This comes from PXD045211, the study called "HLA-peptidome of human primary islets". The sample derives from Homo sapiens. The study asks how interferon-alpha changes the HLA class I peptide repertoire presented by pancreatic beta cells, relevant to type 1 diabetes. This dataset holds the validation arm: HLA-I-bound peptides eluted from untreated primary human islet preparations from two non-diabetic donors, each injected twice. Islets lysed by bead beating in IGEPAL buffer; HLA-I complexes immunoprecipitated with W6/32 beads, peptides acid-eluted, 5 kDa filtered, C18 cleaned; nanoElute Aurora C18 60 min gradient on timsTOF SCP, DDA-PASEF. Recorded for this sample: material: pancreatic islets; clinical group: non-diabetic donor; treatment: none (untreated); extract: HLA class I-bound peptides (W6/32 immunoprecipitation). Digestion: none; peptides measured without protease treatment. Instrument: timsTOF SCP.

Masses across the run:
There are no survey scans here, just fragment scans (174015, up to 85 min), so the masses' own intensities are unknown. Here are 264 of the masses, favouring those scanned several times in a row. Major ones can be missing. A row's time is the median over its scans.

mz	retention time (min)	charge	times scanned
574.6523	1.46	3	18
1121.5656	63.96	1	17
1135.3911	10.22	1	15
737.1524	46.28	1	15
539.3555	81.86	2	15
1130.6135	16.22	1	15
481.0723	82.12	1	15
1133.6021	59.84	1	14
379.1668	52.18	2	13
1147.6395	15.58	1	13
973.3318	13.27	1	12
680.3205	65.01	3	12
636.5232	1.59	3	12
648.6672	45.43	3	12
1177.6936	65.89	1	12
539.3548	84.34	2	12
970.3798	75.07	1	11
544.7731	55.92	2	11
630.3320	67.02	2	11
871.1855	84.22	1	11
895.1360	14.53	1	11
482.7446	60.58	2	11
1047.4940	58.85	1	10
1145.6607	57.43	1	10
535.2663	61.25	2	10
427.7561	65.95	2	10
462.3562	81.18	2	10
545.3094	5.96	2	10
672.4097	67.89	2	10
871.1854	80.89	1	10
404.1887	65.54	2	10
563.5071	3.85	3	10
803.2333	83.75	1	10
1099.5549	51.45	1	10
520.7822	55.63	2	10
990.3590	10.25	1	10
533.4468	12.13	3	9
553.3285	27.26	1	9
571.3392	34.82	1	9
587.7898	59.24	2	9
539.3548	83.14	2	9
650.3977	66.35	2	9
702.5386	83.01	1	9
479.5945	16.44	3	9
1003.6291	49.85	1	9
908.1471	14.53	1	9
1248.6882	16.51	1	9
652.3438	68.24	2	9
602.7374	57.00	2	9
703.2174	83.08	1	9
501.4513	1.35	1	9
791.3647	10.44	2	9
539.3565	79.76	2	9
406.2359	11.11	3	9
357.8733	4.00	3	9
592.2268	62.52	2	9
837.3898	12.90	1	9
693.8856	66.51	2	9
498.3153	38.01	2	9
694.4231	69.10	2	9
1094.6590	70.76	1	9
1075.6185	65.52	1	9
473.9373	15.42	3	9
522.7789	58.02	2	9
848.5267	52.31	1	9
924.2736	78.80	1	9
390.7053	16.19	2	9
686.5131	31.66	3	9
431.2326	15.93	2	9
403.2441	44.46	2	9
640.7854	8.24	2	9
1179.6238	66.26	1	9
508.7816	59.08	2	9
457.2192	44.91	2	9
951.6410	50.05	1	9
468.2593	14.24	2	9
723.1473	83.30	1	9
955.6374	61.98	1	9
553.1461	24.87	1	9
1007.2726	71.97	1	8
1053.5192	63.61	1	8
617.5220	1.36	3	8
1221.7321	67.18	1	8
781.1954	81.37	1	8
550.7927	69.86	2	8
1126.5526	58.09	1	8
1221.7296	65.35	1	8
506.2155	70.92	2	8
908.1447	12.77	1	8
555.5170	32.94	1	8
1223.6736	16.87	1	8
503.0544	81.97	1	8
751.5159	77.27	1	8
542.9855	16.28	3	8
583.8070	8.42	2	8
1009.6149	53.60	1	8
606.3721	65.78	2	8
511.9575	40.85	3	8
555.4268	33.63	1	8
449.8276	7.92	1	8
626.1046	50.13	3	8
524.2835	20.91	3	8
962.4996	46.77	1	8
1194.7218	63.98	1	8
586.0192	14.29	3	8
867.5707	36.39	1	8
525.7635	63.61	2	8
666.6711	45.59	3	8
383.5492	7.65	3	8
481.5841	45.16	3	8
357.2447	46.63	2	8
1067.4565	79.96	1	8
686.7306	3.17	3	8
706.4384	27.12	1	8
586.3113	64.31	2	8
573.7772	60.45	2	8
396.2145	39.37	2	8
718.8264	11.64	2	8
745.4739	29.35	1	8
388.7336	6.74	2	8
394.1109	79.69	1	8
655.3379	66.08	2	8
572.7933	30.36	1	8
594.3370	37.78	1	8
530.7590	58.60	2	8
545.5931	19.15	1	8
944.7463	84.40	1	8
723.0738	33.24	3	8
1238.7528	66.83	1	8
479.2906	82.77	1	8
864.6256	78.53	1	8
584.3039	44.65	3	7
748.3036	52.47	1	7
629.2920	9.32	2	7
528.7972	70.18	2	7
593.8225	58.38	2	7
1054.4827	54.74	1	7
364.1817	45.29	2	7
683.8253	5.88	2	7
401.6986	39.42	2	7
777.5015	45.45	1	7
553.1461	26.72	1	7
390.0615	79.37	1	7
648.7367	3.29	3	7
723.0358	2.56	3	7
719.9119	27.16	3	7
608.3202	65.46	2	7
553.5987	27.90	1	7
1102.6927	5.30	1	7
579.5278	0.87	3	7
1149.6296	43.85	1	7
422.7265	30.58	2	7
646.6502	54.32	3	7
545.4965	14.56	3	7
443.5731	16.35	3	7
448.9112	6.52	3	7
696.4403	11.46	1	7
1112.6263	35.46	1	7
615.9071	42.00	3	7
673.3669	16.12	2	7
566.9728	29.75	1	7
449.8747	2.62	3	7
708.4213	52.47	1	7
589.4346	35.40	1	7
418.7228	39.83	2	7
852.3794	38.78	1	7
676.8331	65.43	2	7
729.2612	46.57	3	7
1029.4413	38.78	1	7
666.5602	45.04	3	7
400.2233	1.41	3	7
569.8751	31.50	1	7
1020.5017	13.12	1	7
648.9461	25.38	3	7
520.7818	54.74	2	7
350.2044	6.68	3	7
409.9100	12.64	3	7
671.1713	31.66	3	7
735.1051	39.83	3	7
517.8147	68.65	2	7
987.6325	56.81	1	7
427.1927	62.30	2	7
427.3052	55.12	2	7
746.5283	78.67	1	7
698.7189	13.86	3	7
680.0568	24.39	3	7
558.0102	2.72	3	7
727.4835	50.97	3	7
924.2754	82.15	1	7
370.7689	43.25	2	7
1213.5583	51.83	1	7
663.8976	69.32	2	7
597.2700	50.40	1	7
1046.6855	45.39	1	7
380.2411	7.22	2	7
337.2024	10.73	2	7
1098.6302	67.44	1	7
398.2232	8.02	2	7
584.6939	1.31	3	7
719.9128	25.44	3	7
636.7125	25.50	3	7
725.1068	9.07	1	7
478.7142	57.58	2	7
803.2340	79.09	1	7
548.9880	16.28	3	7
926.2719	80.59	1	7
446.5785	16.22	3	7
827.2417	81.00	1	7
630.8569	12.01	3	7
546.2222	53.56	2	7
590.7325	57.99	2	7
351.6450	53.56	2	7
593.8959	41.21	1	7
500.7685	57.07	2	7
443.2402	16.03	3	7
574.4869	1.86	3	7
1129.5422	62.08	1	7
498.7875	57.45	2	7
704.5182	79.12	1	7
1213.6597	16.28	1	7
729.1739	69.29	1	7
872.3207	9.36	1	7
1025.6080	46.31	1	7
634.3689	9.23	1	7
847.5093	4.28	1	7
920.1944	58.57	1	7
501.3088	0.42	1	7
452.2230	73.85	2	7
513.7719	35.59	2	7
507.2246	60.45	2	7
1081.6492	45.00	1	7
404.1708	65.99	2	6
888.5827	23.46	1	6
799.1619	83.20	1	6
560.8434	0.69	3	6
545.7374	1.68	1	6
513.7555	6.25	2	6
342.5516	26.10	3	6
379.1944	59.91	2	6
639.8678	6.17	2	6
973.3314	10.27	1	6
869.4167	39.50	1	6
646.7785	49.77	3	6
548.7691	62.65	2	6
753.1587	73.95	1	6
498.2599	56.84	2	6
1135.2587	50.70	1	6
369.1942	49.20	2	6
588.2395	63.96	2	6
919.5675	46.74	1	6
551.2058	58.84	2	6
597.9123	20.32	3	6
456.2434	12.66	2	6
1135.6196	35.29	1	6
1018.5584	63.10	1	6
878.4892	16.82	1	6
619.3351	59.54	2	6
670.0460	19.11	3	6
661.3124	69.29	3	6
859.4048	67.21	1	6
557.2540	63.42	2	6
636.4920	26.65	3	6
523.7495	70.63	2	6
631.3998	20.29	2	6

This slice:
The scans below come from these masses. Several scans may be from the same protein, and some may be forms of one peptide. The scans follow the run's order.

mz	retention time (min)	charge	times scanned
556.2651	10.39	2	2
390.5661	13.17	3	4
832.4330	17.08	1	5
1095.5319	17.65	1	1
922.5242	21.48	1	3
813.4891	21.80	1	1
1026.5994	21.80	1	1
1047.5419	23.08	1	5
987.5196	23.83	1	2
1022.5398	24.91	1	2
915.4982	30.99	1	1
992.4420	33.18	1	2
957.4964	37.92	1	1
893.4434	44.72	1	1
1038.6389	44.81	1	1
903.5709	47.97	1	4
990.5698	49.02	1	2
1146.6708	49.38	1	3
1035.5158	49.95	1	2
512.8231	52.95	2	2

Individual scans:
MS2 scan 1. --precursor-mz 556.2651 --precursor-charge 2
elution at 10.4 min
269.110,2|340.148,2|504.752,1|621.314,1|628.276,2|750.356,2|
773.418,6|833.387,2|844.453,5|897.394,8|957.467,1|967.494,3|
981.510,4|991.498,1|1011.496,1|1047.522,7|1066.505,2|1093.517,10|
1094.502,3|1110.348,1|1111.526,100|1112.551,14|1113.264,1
Leading candidate: TIM[Oxidation]EHTLNH (0.90)
Source protein: Carboxypeptidase A1 (CPA1, P15085) (or a close relative)
Peak labels: 621.314 (y5); 628.276 (b5); 750.356 (y6); 833.387 (y7-CH4SO); 897.394 (y7); 1111.526 (p)

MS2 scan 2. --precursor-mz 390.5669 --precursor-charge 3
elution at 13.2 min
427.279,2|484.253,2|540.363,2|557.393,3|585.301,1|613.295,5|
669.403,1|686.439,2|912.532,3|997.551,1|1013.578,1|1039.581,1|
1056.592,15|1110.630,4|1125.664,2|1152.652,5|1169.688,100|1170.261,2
Leading candidate: RTPEEIRRI (0.90)
Source protein: Annexin A4 (ANXA4, P09525)
Peak labels: 427.279 (y3-NH3); 484.253 (b4); 540.363 (y4-NH3); 557.393 (y4); 585.301 (a5); 613.295 (b5); 669.403 (y5-NH3); 686.439 (y5); 912.532 (y7); 1013.578 (y8); 1169.688 (p)

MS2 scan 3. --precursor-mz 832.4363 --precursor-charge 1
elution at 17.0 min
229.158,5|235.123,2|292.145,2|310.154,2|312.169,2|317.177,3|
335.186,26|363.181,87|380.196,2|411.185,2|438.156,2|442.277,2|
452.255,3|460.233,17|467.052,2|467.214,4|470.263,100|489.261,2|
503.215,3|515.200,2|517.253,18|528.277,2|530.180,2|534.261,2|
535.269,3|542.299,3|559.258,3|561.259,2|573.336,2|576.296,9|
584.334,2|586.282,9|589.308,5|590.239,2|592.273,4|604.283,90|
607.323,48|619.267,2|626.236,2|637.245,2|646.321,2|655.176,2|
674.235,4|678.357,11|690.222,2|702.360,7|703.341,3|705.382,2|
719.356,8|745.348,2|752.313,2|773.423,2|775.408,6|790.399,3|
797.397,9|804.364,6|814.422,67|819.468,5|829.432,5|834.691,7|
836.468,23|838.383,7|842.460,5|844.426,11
Leading candidate: GPAHPGSPI (0.99)
Source protein: Carboxypeptidase A1 (CPA1, P15085)
Peak labels: 229.158 (y2); 235.123 (int. HP); 292.145 (int. HPG); 335.186 (a4); 363.181 (b4); 452.255 (y5-H2O); 460.233 (b5); 470.263 (y5); 489.261 (a6); 517.253 (b6); 576.296 (a7); 586.282 (b7-H2O); 589.308 (y6-H2O); 604.283 (b7); 607.323 (y6); 678.357 (y7); 775.408 (y8); 814.422 (p-H2O)

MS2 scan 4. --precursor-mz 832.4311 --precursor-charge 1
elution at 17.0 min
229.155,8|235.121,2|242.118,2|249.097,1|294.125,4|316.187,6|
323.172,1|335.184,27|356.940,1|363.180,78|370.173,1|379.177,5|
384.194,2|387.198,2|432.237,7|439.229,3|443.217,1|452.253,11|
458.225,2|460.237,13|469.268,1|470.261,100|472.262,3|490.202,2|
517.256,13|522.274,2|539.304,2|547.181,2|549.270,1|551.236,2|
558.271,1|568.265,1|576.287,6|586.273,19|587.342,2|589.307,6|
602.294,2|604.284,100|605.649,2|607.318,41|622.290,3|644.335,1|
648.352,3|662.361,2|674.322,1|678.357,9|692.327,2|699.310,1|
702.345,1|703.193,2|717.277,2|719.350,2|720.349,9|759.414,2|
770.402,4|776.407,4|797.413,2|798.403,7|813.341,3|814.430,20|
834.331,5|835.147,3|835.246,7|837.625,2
The same precursor as scan 3 and at about the same time. Shared peaks include scan 3's b4, b6, b7, y2, y5, y6 and y7.
Leading candidate: GPAHPGSPI (0.99)
Source protein: Carboxypeptidase A1 (CPA1, P15085)
Peak labels: 229.155 (y2); 235.121 (int. HP); 242.118 (int. PGS); 316.187 (y3); 335.184 (a4); 363.180 (b4); 379.177 (int. HPGS); 452.253 (y5-H2O); 460.237 (int. PAHPG); 470.261 (y5); 517.256 (b6); 576.287 (a7); 586.273 (b7-H2O); 589.307 (y6-H2O); 604.284 (b7); 607.318 (y6); 678.357 (y7)

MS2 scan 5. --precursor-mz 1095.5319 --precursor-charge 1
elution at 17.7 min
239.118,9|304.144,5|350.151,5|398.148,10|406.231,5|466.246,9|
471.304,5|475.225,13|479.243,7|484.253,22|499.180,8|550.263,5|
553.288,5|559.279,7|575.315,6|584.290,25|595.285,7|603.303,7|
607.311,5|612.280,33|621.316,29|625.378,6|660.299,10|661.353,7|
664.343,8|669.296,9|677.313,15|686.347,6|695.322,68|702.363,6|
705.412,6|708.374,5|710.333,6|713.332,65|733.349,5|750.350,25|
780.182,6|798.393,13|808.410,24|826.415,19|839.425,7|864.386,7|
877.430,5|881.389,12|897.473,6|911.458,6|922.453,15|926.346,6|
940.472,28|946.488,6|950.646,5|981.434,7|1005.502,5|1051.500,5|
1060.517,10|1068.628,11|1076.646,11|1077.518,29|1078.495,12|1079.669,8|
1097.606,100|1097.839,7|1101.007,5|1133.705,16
Against scan 1, the neutral mass is about 15.99 Da lighter. Recurring here: that scan's y5 and y6. Shifted by that mass: scan 1's b5 to 612.280, y7 to 881.389.
Leading candidate: TIMEHTLNH (0.99)
Source protein: Carboxypeptidase A1 (CPA1, P15085) (or a close relative)
Peak labels: 239.118 (int. HT); 398.148 (int. MEH); 466.246 (y4-H2O); 475.225 (b4); 484.253 (y4); 584.290 (a5); 603.303 (y5-H2O); 612.280 (b5); 621.316 (y5); 695.322 (b6-H2O); 713.332 (b6); 733.349 (y6-NH3); 750.350 (y6); 808.410 (b7-H2O); 826.415 (b7); 864.386 (y7-NH3); 881.389 (y7); 922.453 (b8-H2O); 940.472 (b8); 1077.518 (p-H2O); 1078.495 (p-NH3)

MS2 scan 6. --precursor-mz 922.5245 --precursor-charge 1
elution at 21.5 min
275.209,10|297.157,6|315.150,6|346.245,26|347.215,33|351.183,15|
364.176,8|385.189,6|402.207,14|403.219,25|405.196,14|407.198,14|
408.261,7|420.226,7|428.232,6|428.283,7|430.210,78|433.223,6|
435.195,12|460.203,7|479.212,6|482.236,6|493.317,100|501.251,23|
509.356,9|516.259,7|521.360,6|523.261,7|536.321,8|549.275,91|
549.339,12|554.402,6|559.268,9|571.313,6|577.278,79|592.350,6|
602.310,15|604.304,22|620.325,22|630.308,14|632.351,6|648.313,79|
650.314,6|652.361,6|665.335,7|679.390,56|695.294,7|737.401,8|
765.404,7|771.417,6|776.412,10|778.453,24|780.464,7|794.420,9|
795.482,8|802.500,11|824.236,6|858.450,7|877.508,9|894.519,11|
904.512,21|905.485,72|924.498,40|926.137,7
Leading candidate: SGVWFAKK (0.99)
Source protein: Carboxypeptidase A1 (CPA1, P15085)
Peak labels: 275.209 (y2); 346.245 (y3); 405.196 (int. WFA); 430.210 (b4); 433.223 (int. VWF); 493.317 (y4); 549.275 (a5); 559.268 (b5-H2O); 577.278 (b5); 620.325 (a6); 630.308 (b6-H2O); 648.313 (b6); 679.390 (y5); 776.412 (b7); 778.453 (y6); 904.512 (p-H2O); 905.485 (p-NH3)

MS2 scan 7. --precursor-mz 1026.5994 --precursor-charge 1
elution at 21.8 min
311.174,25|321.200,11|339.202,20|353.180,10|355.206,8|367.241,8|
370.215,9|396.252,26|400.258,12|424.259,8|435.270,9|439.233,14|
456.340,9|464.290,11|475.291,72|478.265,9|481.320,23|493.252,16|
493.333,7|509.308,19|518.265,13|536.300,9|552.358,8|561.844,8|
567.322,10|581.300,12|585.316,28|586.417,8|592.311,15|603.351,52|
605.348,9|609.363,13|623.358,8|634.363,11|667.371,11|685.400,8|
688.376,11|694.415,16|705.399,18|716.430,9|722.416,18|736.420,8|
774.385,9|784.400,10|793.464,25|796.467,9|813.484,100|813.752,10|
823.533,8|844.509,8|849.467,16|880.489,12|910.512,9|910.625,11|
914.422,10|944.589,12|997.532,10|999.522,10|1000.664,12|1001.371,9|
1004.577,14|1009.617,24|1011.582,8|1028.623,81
Leading candidate: VNPIQGLASK (0.99)
Source protein: Cytochrome c oxidase subunit 4 isoform 1, mitochondrial (COX4I1, P13073)
Peak labels: 311.174 (b3); 339.202 (int. PIQ); 370.215 (int. QGLA); 400.258 (y4-H2O); 424.259 (b4); 475.291 (y5); 509.308 (int. PIQGL); 592.311 (b6-NH3); 603.351 (y6); 705.399 (b7-NH3); 716.430 (y7); 722.416 (b7); 793.464 (b8); 796.467 (y8-NH3); 813.484 (y8); 880.489 (b9); 910.512 (y9-NH3)

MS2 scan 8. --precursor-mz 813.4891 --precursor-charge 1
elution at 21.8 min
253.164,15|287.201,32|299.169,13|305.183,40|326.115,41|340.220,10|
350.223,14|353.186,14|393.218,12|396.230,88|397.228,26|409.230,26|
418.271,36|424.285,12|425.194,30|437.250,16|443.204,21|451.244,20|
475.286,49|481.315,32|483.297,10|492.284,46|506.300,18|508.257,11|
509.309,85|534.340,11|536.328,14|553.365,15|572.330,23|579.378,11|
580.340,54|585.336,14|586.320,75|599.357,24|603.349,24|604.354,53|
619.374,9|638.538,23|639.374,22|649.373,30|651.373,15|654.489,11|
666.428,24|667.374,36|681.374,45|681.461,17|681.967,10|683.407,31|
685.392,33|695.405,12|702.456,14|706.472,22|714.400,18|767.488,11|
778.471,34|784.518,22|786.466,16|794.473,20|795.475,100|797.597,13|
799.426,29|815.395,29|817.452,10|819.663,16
Relative to scan 7, the neutral mass is about 213.11 Da lighter. Shared peaks include scan 7's y5 and y6. Shifted by that mass: that scan's b7 to 509.309 (b5 here), b8 to 580.340 (b6 here), b9 to 667.374 (b7 here).
Leading candidate: PIQGLASK (0.99)
Source protein: Cytochrome c oxidase subunit 4 isoform 1, mitochondrial (COX4I1, P13073)
Peak labels: 299.169 (int. IQG); 305.183 (y3); 396.230 (b4); 397.228 (b4 13C); 418.271 (y4); 475.286 (y5); 481.315 (a5); 492.284 (b5-NH3); 509.309 (b5); 580.340 (b6); 585.336 (y6-H2O); 586.320 (y6-NH3); 603.349 (y6); 649.373 (b7-H2O); 667.374 (b7); 795.475 (p-H2O)

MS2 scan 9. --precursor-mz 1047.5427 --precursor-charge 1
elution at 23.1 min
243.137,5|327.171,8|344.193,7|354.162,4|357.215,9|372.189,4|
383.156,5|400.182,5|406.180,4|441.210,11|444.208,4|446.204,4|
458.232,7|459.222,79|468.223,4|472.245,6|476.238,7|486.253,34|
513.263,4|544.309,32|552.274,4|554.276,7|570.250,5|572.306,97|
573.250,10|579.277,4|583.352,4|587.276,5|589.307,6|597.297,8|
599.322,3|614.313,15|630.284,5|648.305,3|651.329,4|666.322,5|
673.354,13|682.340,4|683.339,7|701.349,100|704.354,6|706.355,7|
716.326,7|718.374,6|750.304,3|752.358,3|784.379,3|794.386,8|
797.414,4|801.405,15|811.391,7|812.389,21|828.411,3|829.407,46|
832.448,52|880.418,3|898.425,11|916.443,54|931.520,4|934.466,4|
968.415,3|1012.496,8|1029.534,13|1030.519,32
Leading candidate: SQKDIEQSI (0.99)
Source protein: Annexin A4 (ANXA4, P09525)
Peak labels: 243.137 (int. IE); 344.193 (b3); 357.215 (int. KDI); 372.189 (int. QKD); 441.210 (b4-H2O); 458.232 (y4-H2O); 459.222 (b4); 476.238 (y4); 486.253 (int. KDIE); 544.309 (a5); 572.306 (b5); 673.354 (a6); 683.339 (b6-H2O); 701.349 (b6); 704.354 (y6); 801.405 (a7); 811.391 (b7-H2O); 812.389 (b7-NH3); 829.407 (b7); 832.448 (y7); 898.425 (b8-H2O); 916.443 (b8); 1029.534 (p-H2O); 1030.519 (p-NH3)

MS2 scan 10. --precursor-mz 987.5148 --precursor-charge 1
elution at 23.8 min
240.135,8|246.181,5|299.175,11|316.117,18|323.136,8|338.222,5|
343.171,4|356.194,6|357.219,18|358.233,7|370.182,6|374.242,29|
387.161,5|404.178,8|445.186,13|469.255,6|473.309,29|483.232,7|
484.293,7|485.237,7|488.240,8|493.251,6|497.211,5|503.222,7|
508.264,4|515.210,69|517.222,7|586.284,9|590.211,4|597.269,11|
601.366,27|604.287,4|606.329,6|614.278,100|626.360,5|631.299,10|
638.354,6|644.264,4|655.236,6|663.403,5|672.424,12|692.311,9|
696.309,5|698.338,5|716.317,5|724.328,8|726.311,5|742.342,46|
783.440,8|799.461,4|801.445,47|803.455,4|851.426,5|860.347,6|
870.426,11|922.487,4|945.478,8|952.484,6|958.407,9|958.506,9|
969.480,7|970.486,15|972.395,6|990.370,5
Leading candidate: ADEAQVQKV (0.99)
Source protein: Carboxypeptidase A1 (CPA1, P15085)
Peak labels: 246.181 (y2); 299.175 (int. AQV); 316.117 (b3); 356.194 (int. QVQ); 374.242 (y3); 387.161 (b4); 473.309 (y4); 484.293 (int. QVQK); 497.211 (b5-H2O); 515.210 (b5); 586.284 (a6); 601.366 (y5); 614.278 (b6); 724.328 (b7-H2O); 742.342 (b7); 783.440 (y7-H2O); 801.445 (y7); 870.426 (b8); 969.480 (p-H2O); 970.486 (p-NH3)

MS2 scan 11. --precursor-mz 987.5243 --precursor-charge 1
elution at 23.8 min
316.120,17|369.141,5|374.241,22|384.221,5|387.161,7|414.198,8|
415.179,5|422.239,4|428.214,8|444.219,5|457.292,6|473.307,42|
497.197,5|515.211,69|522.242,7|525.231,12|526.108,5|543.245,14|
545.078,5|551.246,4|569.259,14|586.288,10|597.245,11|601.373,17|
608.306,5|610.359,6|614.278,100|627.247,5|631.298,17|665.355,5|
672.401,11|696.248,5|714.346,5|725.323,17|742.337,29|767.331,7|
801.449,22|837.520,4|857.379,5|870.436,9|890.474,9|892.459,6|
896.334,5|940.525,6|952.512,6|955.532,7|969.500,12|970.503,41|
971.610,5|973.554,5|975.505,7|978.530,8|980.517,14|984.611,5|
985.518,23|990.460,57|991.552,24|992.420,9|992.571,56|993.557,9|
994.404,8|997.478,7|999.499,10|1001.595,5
Same precursor as scan 10 and at about the same time. Shared peaks include scan 10's b5, b6, b7, b8, y3, y4, y5 and y7.
Leading candidate: ADEAQVQKV (0.99)
Source protein: Carboxypeptidase A1 (CPA1, P15085)
Peak labels: 316.120 (b3); 369.141 (b4-H2O); 374.241 (y3); 428.214 (int. EAQV); 473.307 (y4); 497.197 (b5-H2O); 515.211 (b5); 586.288 (a6); 597.245 (b6-NH3); 601.373 (y5); 614.278 (b6); 672.401 (y6); 714.346 (a7); 725.323 (b7-NH3); 742.337 (b7); 801.449 (y7); 870.436 (b8); 969.500 (p-H2O); 970.503 (p-NH3)

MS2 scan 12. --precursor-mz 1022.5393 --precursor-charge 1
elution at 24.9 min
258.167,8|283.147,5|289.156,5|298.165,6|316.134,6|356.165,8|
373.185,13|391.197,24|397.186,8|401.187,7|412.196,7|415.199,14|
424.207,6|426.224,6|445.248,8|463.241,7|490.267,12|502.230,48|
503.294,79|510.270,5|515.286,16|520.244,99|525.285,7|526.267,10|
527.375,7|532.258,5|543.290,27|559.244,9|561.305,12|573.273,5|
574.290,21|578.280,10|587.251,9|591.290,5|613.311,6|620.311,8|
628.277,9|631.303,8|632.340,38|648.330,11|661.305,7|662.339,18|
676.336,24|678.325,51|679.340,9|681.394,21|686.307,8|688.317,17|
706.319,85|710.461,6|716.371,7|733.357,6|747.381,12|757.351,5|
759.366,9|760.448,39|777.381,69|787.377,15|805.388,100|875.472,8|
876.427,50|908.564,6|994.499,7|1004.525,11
Leading candidate: FDKEWVAK (0.99)
Source protein: Cytochrome c oxidase subunit 4 isoform 1, mitochondrial (COX4I1, P13073)
Peak labels: 316.134 (int. EW); 391.197 (b3); 397.186 (int. EWV-H2O); 415.199 (int. EWV); 502.230 (b4-H2O); 503.294 (y4); 520.244 (b4); 543.290 (int. KEWV); 559.244 (int. DKEW); 632.340 (y5); 678.325 (a5); 679.340 (a5 13C); 688.317 (b5-H2O); 706.319 (b5); 787.377 (b6-H2O); 805.388 (b6); 875.472 (y7); 876.427 (b7); 1004.525 (p-H2O)

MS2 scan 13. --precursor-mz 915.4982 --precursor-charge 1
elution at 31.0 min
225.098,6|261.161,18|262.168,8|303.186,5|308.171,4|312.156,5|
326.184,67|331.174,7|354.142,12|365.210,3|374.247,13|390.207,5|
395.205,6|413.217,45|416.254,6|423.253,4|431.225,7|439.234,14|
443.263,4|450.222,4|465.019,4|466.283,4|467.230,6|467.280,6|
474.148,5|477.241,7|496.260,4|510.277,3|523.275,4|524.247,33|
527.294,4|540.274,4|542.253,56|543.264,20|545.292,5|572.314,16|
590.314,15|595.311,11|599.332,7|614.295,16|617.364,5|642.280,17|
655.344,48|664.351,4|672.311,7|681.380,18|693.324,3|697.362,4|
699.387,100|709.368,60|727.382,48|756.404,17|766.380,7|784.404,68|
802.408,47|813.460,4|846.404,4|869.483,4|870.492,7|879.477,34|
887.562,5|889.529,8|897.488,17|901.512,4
Leading candidate: IFLESHGI (0.99)
Source protein: Carboxypeptidase A1 (CPA1, P15085)
Peak labels: 225.098 (int. SH); 261.161 (b2); 262.168 (b2 13C); 308.171 (y3-H2O); 326.184 (y3); 354.142 (int. ESH); 374.247 (b3); 390.207 (int. FLE); 395.205 (y4-H2O); 413.217 (y4); 467.230 (int. LESH); 477.241 (int. FLES); 524.247 (y5-H2O); 572.314 (b5-H2O); 655.344 (y6); 699.387 (a6); 709.368 (b6-H2O); 727.382 (b6); 756.404 (a7); 784.404 (b7); 802.408 (y7); 897.488 (p-H2O)

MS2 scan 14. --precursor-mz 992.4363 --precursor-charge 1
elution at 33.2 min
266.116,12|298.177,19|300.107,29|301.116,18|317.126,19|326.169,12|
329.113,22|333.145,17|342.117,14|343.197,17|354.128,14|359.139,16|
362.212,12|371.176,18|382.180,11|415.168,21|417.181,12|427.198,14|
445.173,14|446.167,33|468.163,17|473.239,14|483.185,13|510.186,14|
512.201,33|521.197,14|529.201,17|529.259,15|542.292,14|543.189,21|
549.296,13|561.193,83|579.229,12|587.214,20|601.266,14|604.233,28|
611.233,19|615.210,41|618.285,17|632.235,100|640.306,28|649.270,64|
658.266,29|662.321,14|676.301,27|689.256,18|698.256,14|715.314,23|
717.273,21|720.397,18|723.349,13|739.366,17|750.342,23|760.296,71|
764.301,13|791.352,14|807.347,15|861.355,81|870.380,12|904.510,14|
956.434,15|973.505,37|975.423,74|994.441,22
Leading candidate: NAMEDAQTL (0.99)
Source protein: Annexin A4 (ANXA4, P09525)
Peak labels: 317.126 (b3); 343.197 (y3-H2O); 446.167 (b4); 529.259 (y5-H2O); 543.189 (b5-H2O); 561.193 (b5); 604.233 (a6); 615.210 (b6-NH3); 632.235 (b6); 676.301 (y6); 760.296 (b7); 807.347 (y7); 861.355 (b8); 975.423 (p-NH3)

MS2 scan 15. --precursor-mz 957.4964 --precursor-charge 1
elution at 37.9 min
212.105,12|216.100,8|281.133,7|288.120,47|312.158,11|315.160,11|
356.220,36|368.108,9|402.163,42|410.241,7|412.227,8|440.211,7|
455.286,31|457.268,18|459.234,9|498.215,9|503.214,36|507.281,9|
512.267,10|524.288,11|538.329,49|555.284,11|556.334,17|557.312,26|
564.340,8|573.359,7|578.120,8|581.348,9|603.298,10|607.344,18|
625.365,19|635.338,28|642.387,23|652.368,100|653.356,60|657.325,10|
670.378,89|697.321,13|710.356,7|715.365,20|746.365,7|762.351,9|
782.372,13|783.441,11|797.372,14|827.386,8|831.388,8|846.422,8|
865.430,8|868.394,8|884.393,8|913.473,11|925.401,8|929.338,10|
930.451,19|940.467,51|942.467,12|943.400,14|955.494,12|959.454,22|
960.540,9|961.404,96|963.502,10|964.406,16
Leading candidate: LEIVTNPDG (0.85); else IELVTNPDG (0.10)
The sequence fits with Ile and with Leu.
Source protein: Carboxypeptidase A1 (CPA1, P15085) (or a close relative)
Peak labels for the first candidate: 212.105 (int. NP); 216.100 (int. TN); 288.120 (y3); 356.220 (b3); 402.163 (y4); 412.227 (int. VTNP); 455.286 (b4); 503.214 (y5); 538.329 (b5-H2O); 556.334 (b5); 642.387 (a6); 652.368 (b6-H2O); 653.356 (b6-NH3); 670.378 (b6); 715.365 (y7); 827.386 (y8-NH3); 865.430 (b8-NH3); 940.467 (p-NH3)

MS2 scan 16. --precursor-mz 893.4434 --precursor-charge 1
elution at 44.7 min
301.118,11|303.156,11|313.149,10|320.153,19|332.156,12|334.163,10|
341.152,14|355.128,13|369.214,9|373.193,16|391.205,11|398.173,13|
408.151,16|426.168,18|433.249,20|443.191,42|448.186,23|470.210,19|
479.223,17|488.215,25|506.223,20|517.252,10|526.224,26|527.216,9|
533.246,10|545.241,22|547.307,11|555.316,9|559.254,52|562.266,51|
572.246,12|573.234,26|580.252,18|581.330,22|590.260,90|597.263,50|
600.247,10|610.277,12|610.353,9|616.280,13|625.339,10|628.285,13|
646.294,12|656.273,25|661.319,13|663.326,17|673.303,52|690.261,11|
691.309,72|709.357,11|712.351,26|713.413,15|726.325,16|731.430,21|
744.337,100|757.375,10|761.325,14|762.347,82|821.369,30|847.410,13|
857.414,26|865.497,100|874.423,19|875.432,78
Leading candidate: GQDAAFTAI (0.99)
Source protein: Carboxypeptidase A1 (CPA1, P15085)
Peak labels: 301.118 (b3); 355.128 (b4-NH3); 391.205 (int. AAFT); 426.168 (b5-NH3); 433.249 (y4-H2O); 443.191 (b5); 562.266 (a6); 572.246 (b6-H2O); 573.234 (b6-NH3); 590.260 (b6); 673.303 (b7-H2O); 691.309 (b7); 744.337 (b8-H2O); 762.347 (b8); 875.432 (p-H2O)

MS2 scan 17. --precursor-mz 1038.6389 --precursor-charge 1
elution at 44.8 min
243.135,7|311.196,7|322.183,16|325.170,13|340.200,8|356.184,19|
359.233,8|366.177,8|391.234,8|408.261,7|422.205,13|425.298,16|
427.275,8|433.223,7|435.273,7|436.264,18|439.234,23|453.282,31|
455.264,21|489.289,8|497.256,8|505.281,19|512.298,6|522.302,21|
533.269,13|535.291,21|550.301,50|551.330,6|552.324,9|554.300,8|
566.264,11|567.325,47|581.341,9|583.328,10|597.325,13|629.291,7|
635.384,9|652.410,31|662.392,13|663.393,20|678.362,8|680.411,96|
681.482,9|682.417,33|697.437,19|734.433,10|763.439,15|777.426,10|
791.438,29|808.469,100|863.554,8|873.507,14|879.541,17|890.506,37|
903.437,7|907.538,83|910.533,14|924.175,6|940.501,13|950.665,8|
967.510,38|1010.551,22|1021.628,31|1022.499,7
Leading candidate: KPNLNLQVL (0.99)
Source protein: UDP-glucose 6-dehydrogenase (UGDH, O60701)
Peak labels: 340.200 (b3); 359.233 (y3); 435.273 (b4-H2O); 439.234 (int. PNLN); 453.282 (b4); 455.264 (int. NLNL); 550.301 (b5-NH3); 567.325 (b5); 652.410 (a6); 662.392 (b6-H2O); 680.411 (b6); 682.417 (y6-NH3); 791.438 (b7-NH3); 808.469 (b7); 879.541 (a8); 890.506 (b8-NH3); 907.538 (b8); 910.533 (y8)

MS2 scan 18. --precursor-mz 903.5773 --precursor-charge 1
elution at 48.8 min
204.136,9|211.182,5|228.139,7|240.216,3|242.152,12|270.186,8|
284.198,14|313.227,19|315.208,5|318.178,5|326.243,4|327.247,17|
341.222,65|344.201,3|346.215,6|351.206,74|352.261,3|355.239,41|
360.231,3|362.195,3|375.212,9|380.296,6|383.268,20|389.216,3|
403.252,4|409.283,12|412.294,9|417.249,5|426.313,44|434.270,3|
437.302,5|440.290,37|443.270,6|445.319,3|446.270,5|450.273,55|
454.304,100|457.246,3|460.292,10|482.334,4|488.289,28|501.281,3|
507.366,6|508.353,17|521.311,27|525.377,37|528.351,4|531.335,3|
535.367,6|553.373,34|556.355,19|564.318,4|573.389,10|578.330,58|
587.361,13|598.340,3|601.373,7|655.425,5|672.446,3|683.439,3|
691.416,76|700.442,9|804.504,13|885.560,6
Leading candidate: VLLGAVFGK (0.99)
Source protein: Carboxypeptidase A1 (CPA1, P15085)
Peak labels: 204.136 (y2); 228.139 (int. GAV); 242.152 (int. LGA); 284.198 (int. LLG); 318.178 (int. AVF); 326.243 (b3); 341.222 (int. LGAV); 351.206 (y3); 355.239 (int. LLGA); 383.268 (b4); 426.313 (a5); 450.273 (y4); 454.304 (b5); 521.311 (y5); 525.377 (a6); 535.367 (b6-H2O); 553.373 (b6); 578.330 (y6); 672.446 (a7); 691.416 (y7); 700.442 (b7); 804.504 (y8); 885.560 (p-H2O)

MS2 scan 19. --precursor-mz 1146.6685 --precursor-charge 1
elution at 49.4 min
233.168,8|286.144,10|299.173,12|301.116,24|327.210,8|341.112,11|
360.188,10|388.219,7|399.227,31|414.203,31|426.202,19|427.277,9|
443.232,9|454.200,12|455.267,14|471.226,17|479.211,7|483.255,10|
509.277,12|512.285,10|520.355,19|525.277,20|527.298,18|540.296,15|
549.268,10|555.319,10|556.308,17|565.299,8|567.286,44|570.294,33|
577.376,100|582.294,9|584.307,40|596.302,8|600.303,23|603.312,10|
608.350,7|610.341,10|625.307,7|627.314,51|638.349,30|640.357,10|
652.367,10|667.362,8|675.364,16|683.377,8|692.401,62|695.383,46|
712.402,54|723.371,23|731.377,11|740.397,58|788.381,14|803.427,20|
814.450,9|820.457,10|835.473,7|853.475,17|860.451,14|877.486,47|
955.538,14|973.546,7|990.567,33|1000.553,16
Leading candidate: GVIGQDGLLFK (0.99)
Source protein: Exosome complex component RRP40 (EXOSC3, Q9NQT5)
Peak labels: 286.144 (int. DGL); 299.173 (int. IGQ); 301.116 (int. GQD); 327.210 (b4); 399.227 (int. DGLL); 414.203 (int. IGQD); 455.267 (b5); 520.355 (y4); 570.294 (b6); 577.376 (y5); 627.314 (b7); 675.364 (y6-NH3); 692.401 (y6); 712.402 (a8); 723.371 (b8-NH3); 740.397 (b8); 803.427 (y7-NH3); 820.457 (y7); 835.473 (b9-H2O); 853.475 (b9); 860.451 (y8-NH3); 877.486 (y8); 973.546 (y9-NH3); 990.567 (y9); 1000.553 (b10)

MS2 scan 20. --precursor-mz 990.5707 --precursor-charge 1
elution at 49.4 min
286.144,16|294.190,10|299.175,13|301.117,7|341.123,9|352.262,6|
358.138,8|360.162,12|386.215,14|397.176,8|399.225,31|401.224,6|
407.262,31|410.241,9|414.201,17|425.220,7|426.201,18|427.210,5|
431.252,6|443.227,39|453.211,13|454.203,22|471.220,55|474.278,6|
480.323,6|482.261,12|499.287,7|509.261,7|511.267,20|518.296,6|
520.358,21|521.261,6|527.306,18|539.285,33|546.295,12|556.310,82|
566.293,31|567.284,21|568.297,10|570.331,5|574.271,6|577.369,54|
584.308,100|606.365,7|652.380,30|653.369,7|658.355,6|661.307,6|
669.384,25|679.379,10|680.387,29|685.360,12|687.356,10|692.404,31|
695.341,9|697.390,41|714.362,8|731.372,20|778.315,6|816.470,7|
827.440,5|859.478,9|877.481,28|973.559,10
Compared with scan 19, the neutral mass is about 156.10 Da lighter. The peaks in common include scan 19's y4, y5, y6 and y8. Moved by the same mass: scan 19's b5 to 299.175 (b3 here), b6 to 414.201 (b4 here), b7 to 471.220 (b5 here), b8 to 584.308 (b6 here), b9 to 697.390 (b7 here).
Leading candidate: IGQDGLLFK (0.99)
Source protein: Exosome complex component RRP40 (EXOSC3, Q9NQT5)
Peak labels: 286.144 (int. DGL); 294.190 (y2); 299.175 (b3); 301.117 (int. GQD); 358.138 (int. GQDG); 397.176 (b4-NH3); 399.225 (int. DGLL); 407.262 (y3); 414.201 (b4); 443.227 (a5); 453.211 (b5-H2O); 454.203 (b5-NH3); 471.220 (b5); 520.358 (y4); 556.310 (a6); 566.293 (b6-H2O); 567.284 (b6-NH3); 568.297 (b6-NH3 13C); 577.369 (y5); 584.308 (b6); 679.379 (b7-H2O); 680.387 (b7-NH3); 692.404 (y6); 697.390 (b7); 827.440 (b8-NH3); 859.478 (y8-H2O); 877.481 (y8); 973.559 (p-NH3)

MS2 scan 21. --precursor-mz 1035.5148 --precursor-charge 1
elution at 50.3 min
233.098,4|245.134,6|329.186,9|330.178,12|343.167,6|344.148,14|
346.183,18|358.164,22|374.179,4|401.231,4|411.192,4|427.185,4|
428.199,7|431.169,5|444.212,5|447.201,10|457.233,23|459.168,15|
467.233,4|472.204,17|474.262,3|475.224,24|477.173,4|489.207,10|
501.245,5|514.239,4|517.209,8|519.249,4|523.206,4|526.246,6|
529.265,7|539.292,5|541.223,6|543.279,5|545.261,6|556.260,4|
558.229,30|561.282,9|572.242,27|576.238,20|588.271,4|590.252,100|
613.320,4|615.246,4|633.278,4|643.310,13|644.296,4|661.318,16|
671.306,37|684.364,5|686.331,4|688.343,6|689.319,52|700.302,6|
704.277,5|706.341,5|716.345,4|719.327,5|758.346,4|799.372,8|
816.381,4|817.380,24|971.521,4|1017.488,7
Leading candidate: TMIEDVQSL (0.99)
Source protein: Carboxypeptidase A1 (CPA1, P15085)
Peak labels: 233.098 (b2); 245.134 (int. MI); 329.186 (y3-H2O); 343.167 (int. DVQ); 344.148 (int. EDV); 346.183 (b3); 358.164 (int. IED); 374.179 (int. MIE); 457.233 (int. IEDV); 472.204 (int. EDVQ); 475.224 (b4); 489.207 (int. MIED); 543.279 (y5-H2O); 561.282 (y5); 572.242 (b5-H2O); 590.252 (b5); 661.318 (a6); 671.306 (b6-H2O); 689.319 (b6); 799.372 (b7-H2O); 817.380 (b7); 1017.488 (p-H2O)

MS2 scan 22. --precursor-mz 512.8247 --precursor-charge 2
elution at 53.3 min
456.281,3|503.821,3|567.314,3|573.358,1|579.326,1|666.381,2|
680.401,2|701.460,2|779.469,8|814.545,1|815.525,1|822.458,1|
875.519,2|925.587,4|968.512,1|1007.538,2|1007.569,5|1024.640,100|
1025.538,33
Leading candidate: [Gln->pyro-Glu]-QVLKDLVKV (0.90)
Source protein: Eukaryotic translation initiation factor 3 subunit E (EIF3E, P60228)
Peak labels: 503.821 (p-H2O++); 567.314 (b5); 573.358 (y5); 680.401 (b6); 701.460 (y6); 779.469 (b7); 814.545 (y7); 1024.640 (p)

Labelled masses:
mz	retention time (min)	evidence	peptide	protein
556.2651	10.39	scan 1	TIM[Oxidation]EHTLNH	CPA1 (or a close relative)
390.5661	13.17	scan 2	RTPEEIRRI	ANXA4
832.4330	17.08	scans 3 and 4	GPAHPGSPI	CPA1
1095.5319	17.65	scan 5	TIMEHTLNH	CPA1 (or a close relative)
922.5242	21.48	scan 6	SGVWFAKK	CPA1
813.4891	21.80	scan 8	PIQGLASK	COX4I1
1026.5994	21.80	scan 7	VNPIQGLASK	COX4I1
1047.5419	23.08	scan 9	SQKDIEQSI	ANXA4
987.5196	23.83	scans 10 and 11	ADEAQVQKV	CPA1
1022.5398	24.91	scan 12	FDKEWVAK	COX4I1
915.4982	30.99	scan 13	IFLESHGI	CPA1
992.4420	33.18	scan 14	NAMEDAQTL	ANXA4
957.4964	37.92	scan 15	LEIVTNPDG	CPA1 (or a close relative)
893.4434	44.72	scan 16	GQDAAFTAI	CPA1
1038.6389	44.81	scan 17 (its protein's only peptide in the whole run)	KPNLNLQVL	UGDH (rests on one peptide)
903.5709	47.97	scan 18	VLLGAVFGK	CPA1
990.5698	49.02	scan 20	IGQDGLLFK	EXOSC3
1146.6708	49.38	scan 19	GVIGQDGLLFK	EXOSC3
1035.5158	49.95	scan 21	TMIEDVQSL	CPA1
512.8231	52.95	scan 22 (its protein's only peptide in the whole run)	[Gln->pyro-Glu]-QVLKDLVKV	EIF3E (rests on one peptide)

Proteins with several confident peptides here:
- Scans 1, 3, 4, 5, 6, 10, 11, 13, 15, 16, 18 and 21: 9 peptides of Carboxypeptidase A1 (CPA1, P15085). These scans cover residues 9-17, 31-39, 55-63, 77-84, 88-96, 188-195, 201-209, 217-225 and 409-417 of its 419 residues. 2 of the peptides could also come from a close relative.
- Scans 2, 9 and 14: 3 peptides of Annexin A4 (ANXA4, P09525). These scans cover residues 15-23, 116-124 and 216-224 of its 319 residues.
- Scans 7, 8 and 12: 3 peptides of Cytochrome c oxidase subunit 4 isoform 1, mitochondrial (COX4I1, P13073). These scans cover residues 133-140 and 150-159 of its 169 residues.
- Scans 19 and 20: 2 peptides of Exosome complex component RRP40 (EXOSC3, Q9NQT5). These scans cover residues 191-201 of its 275 residues.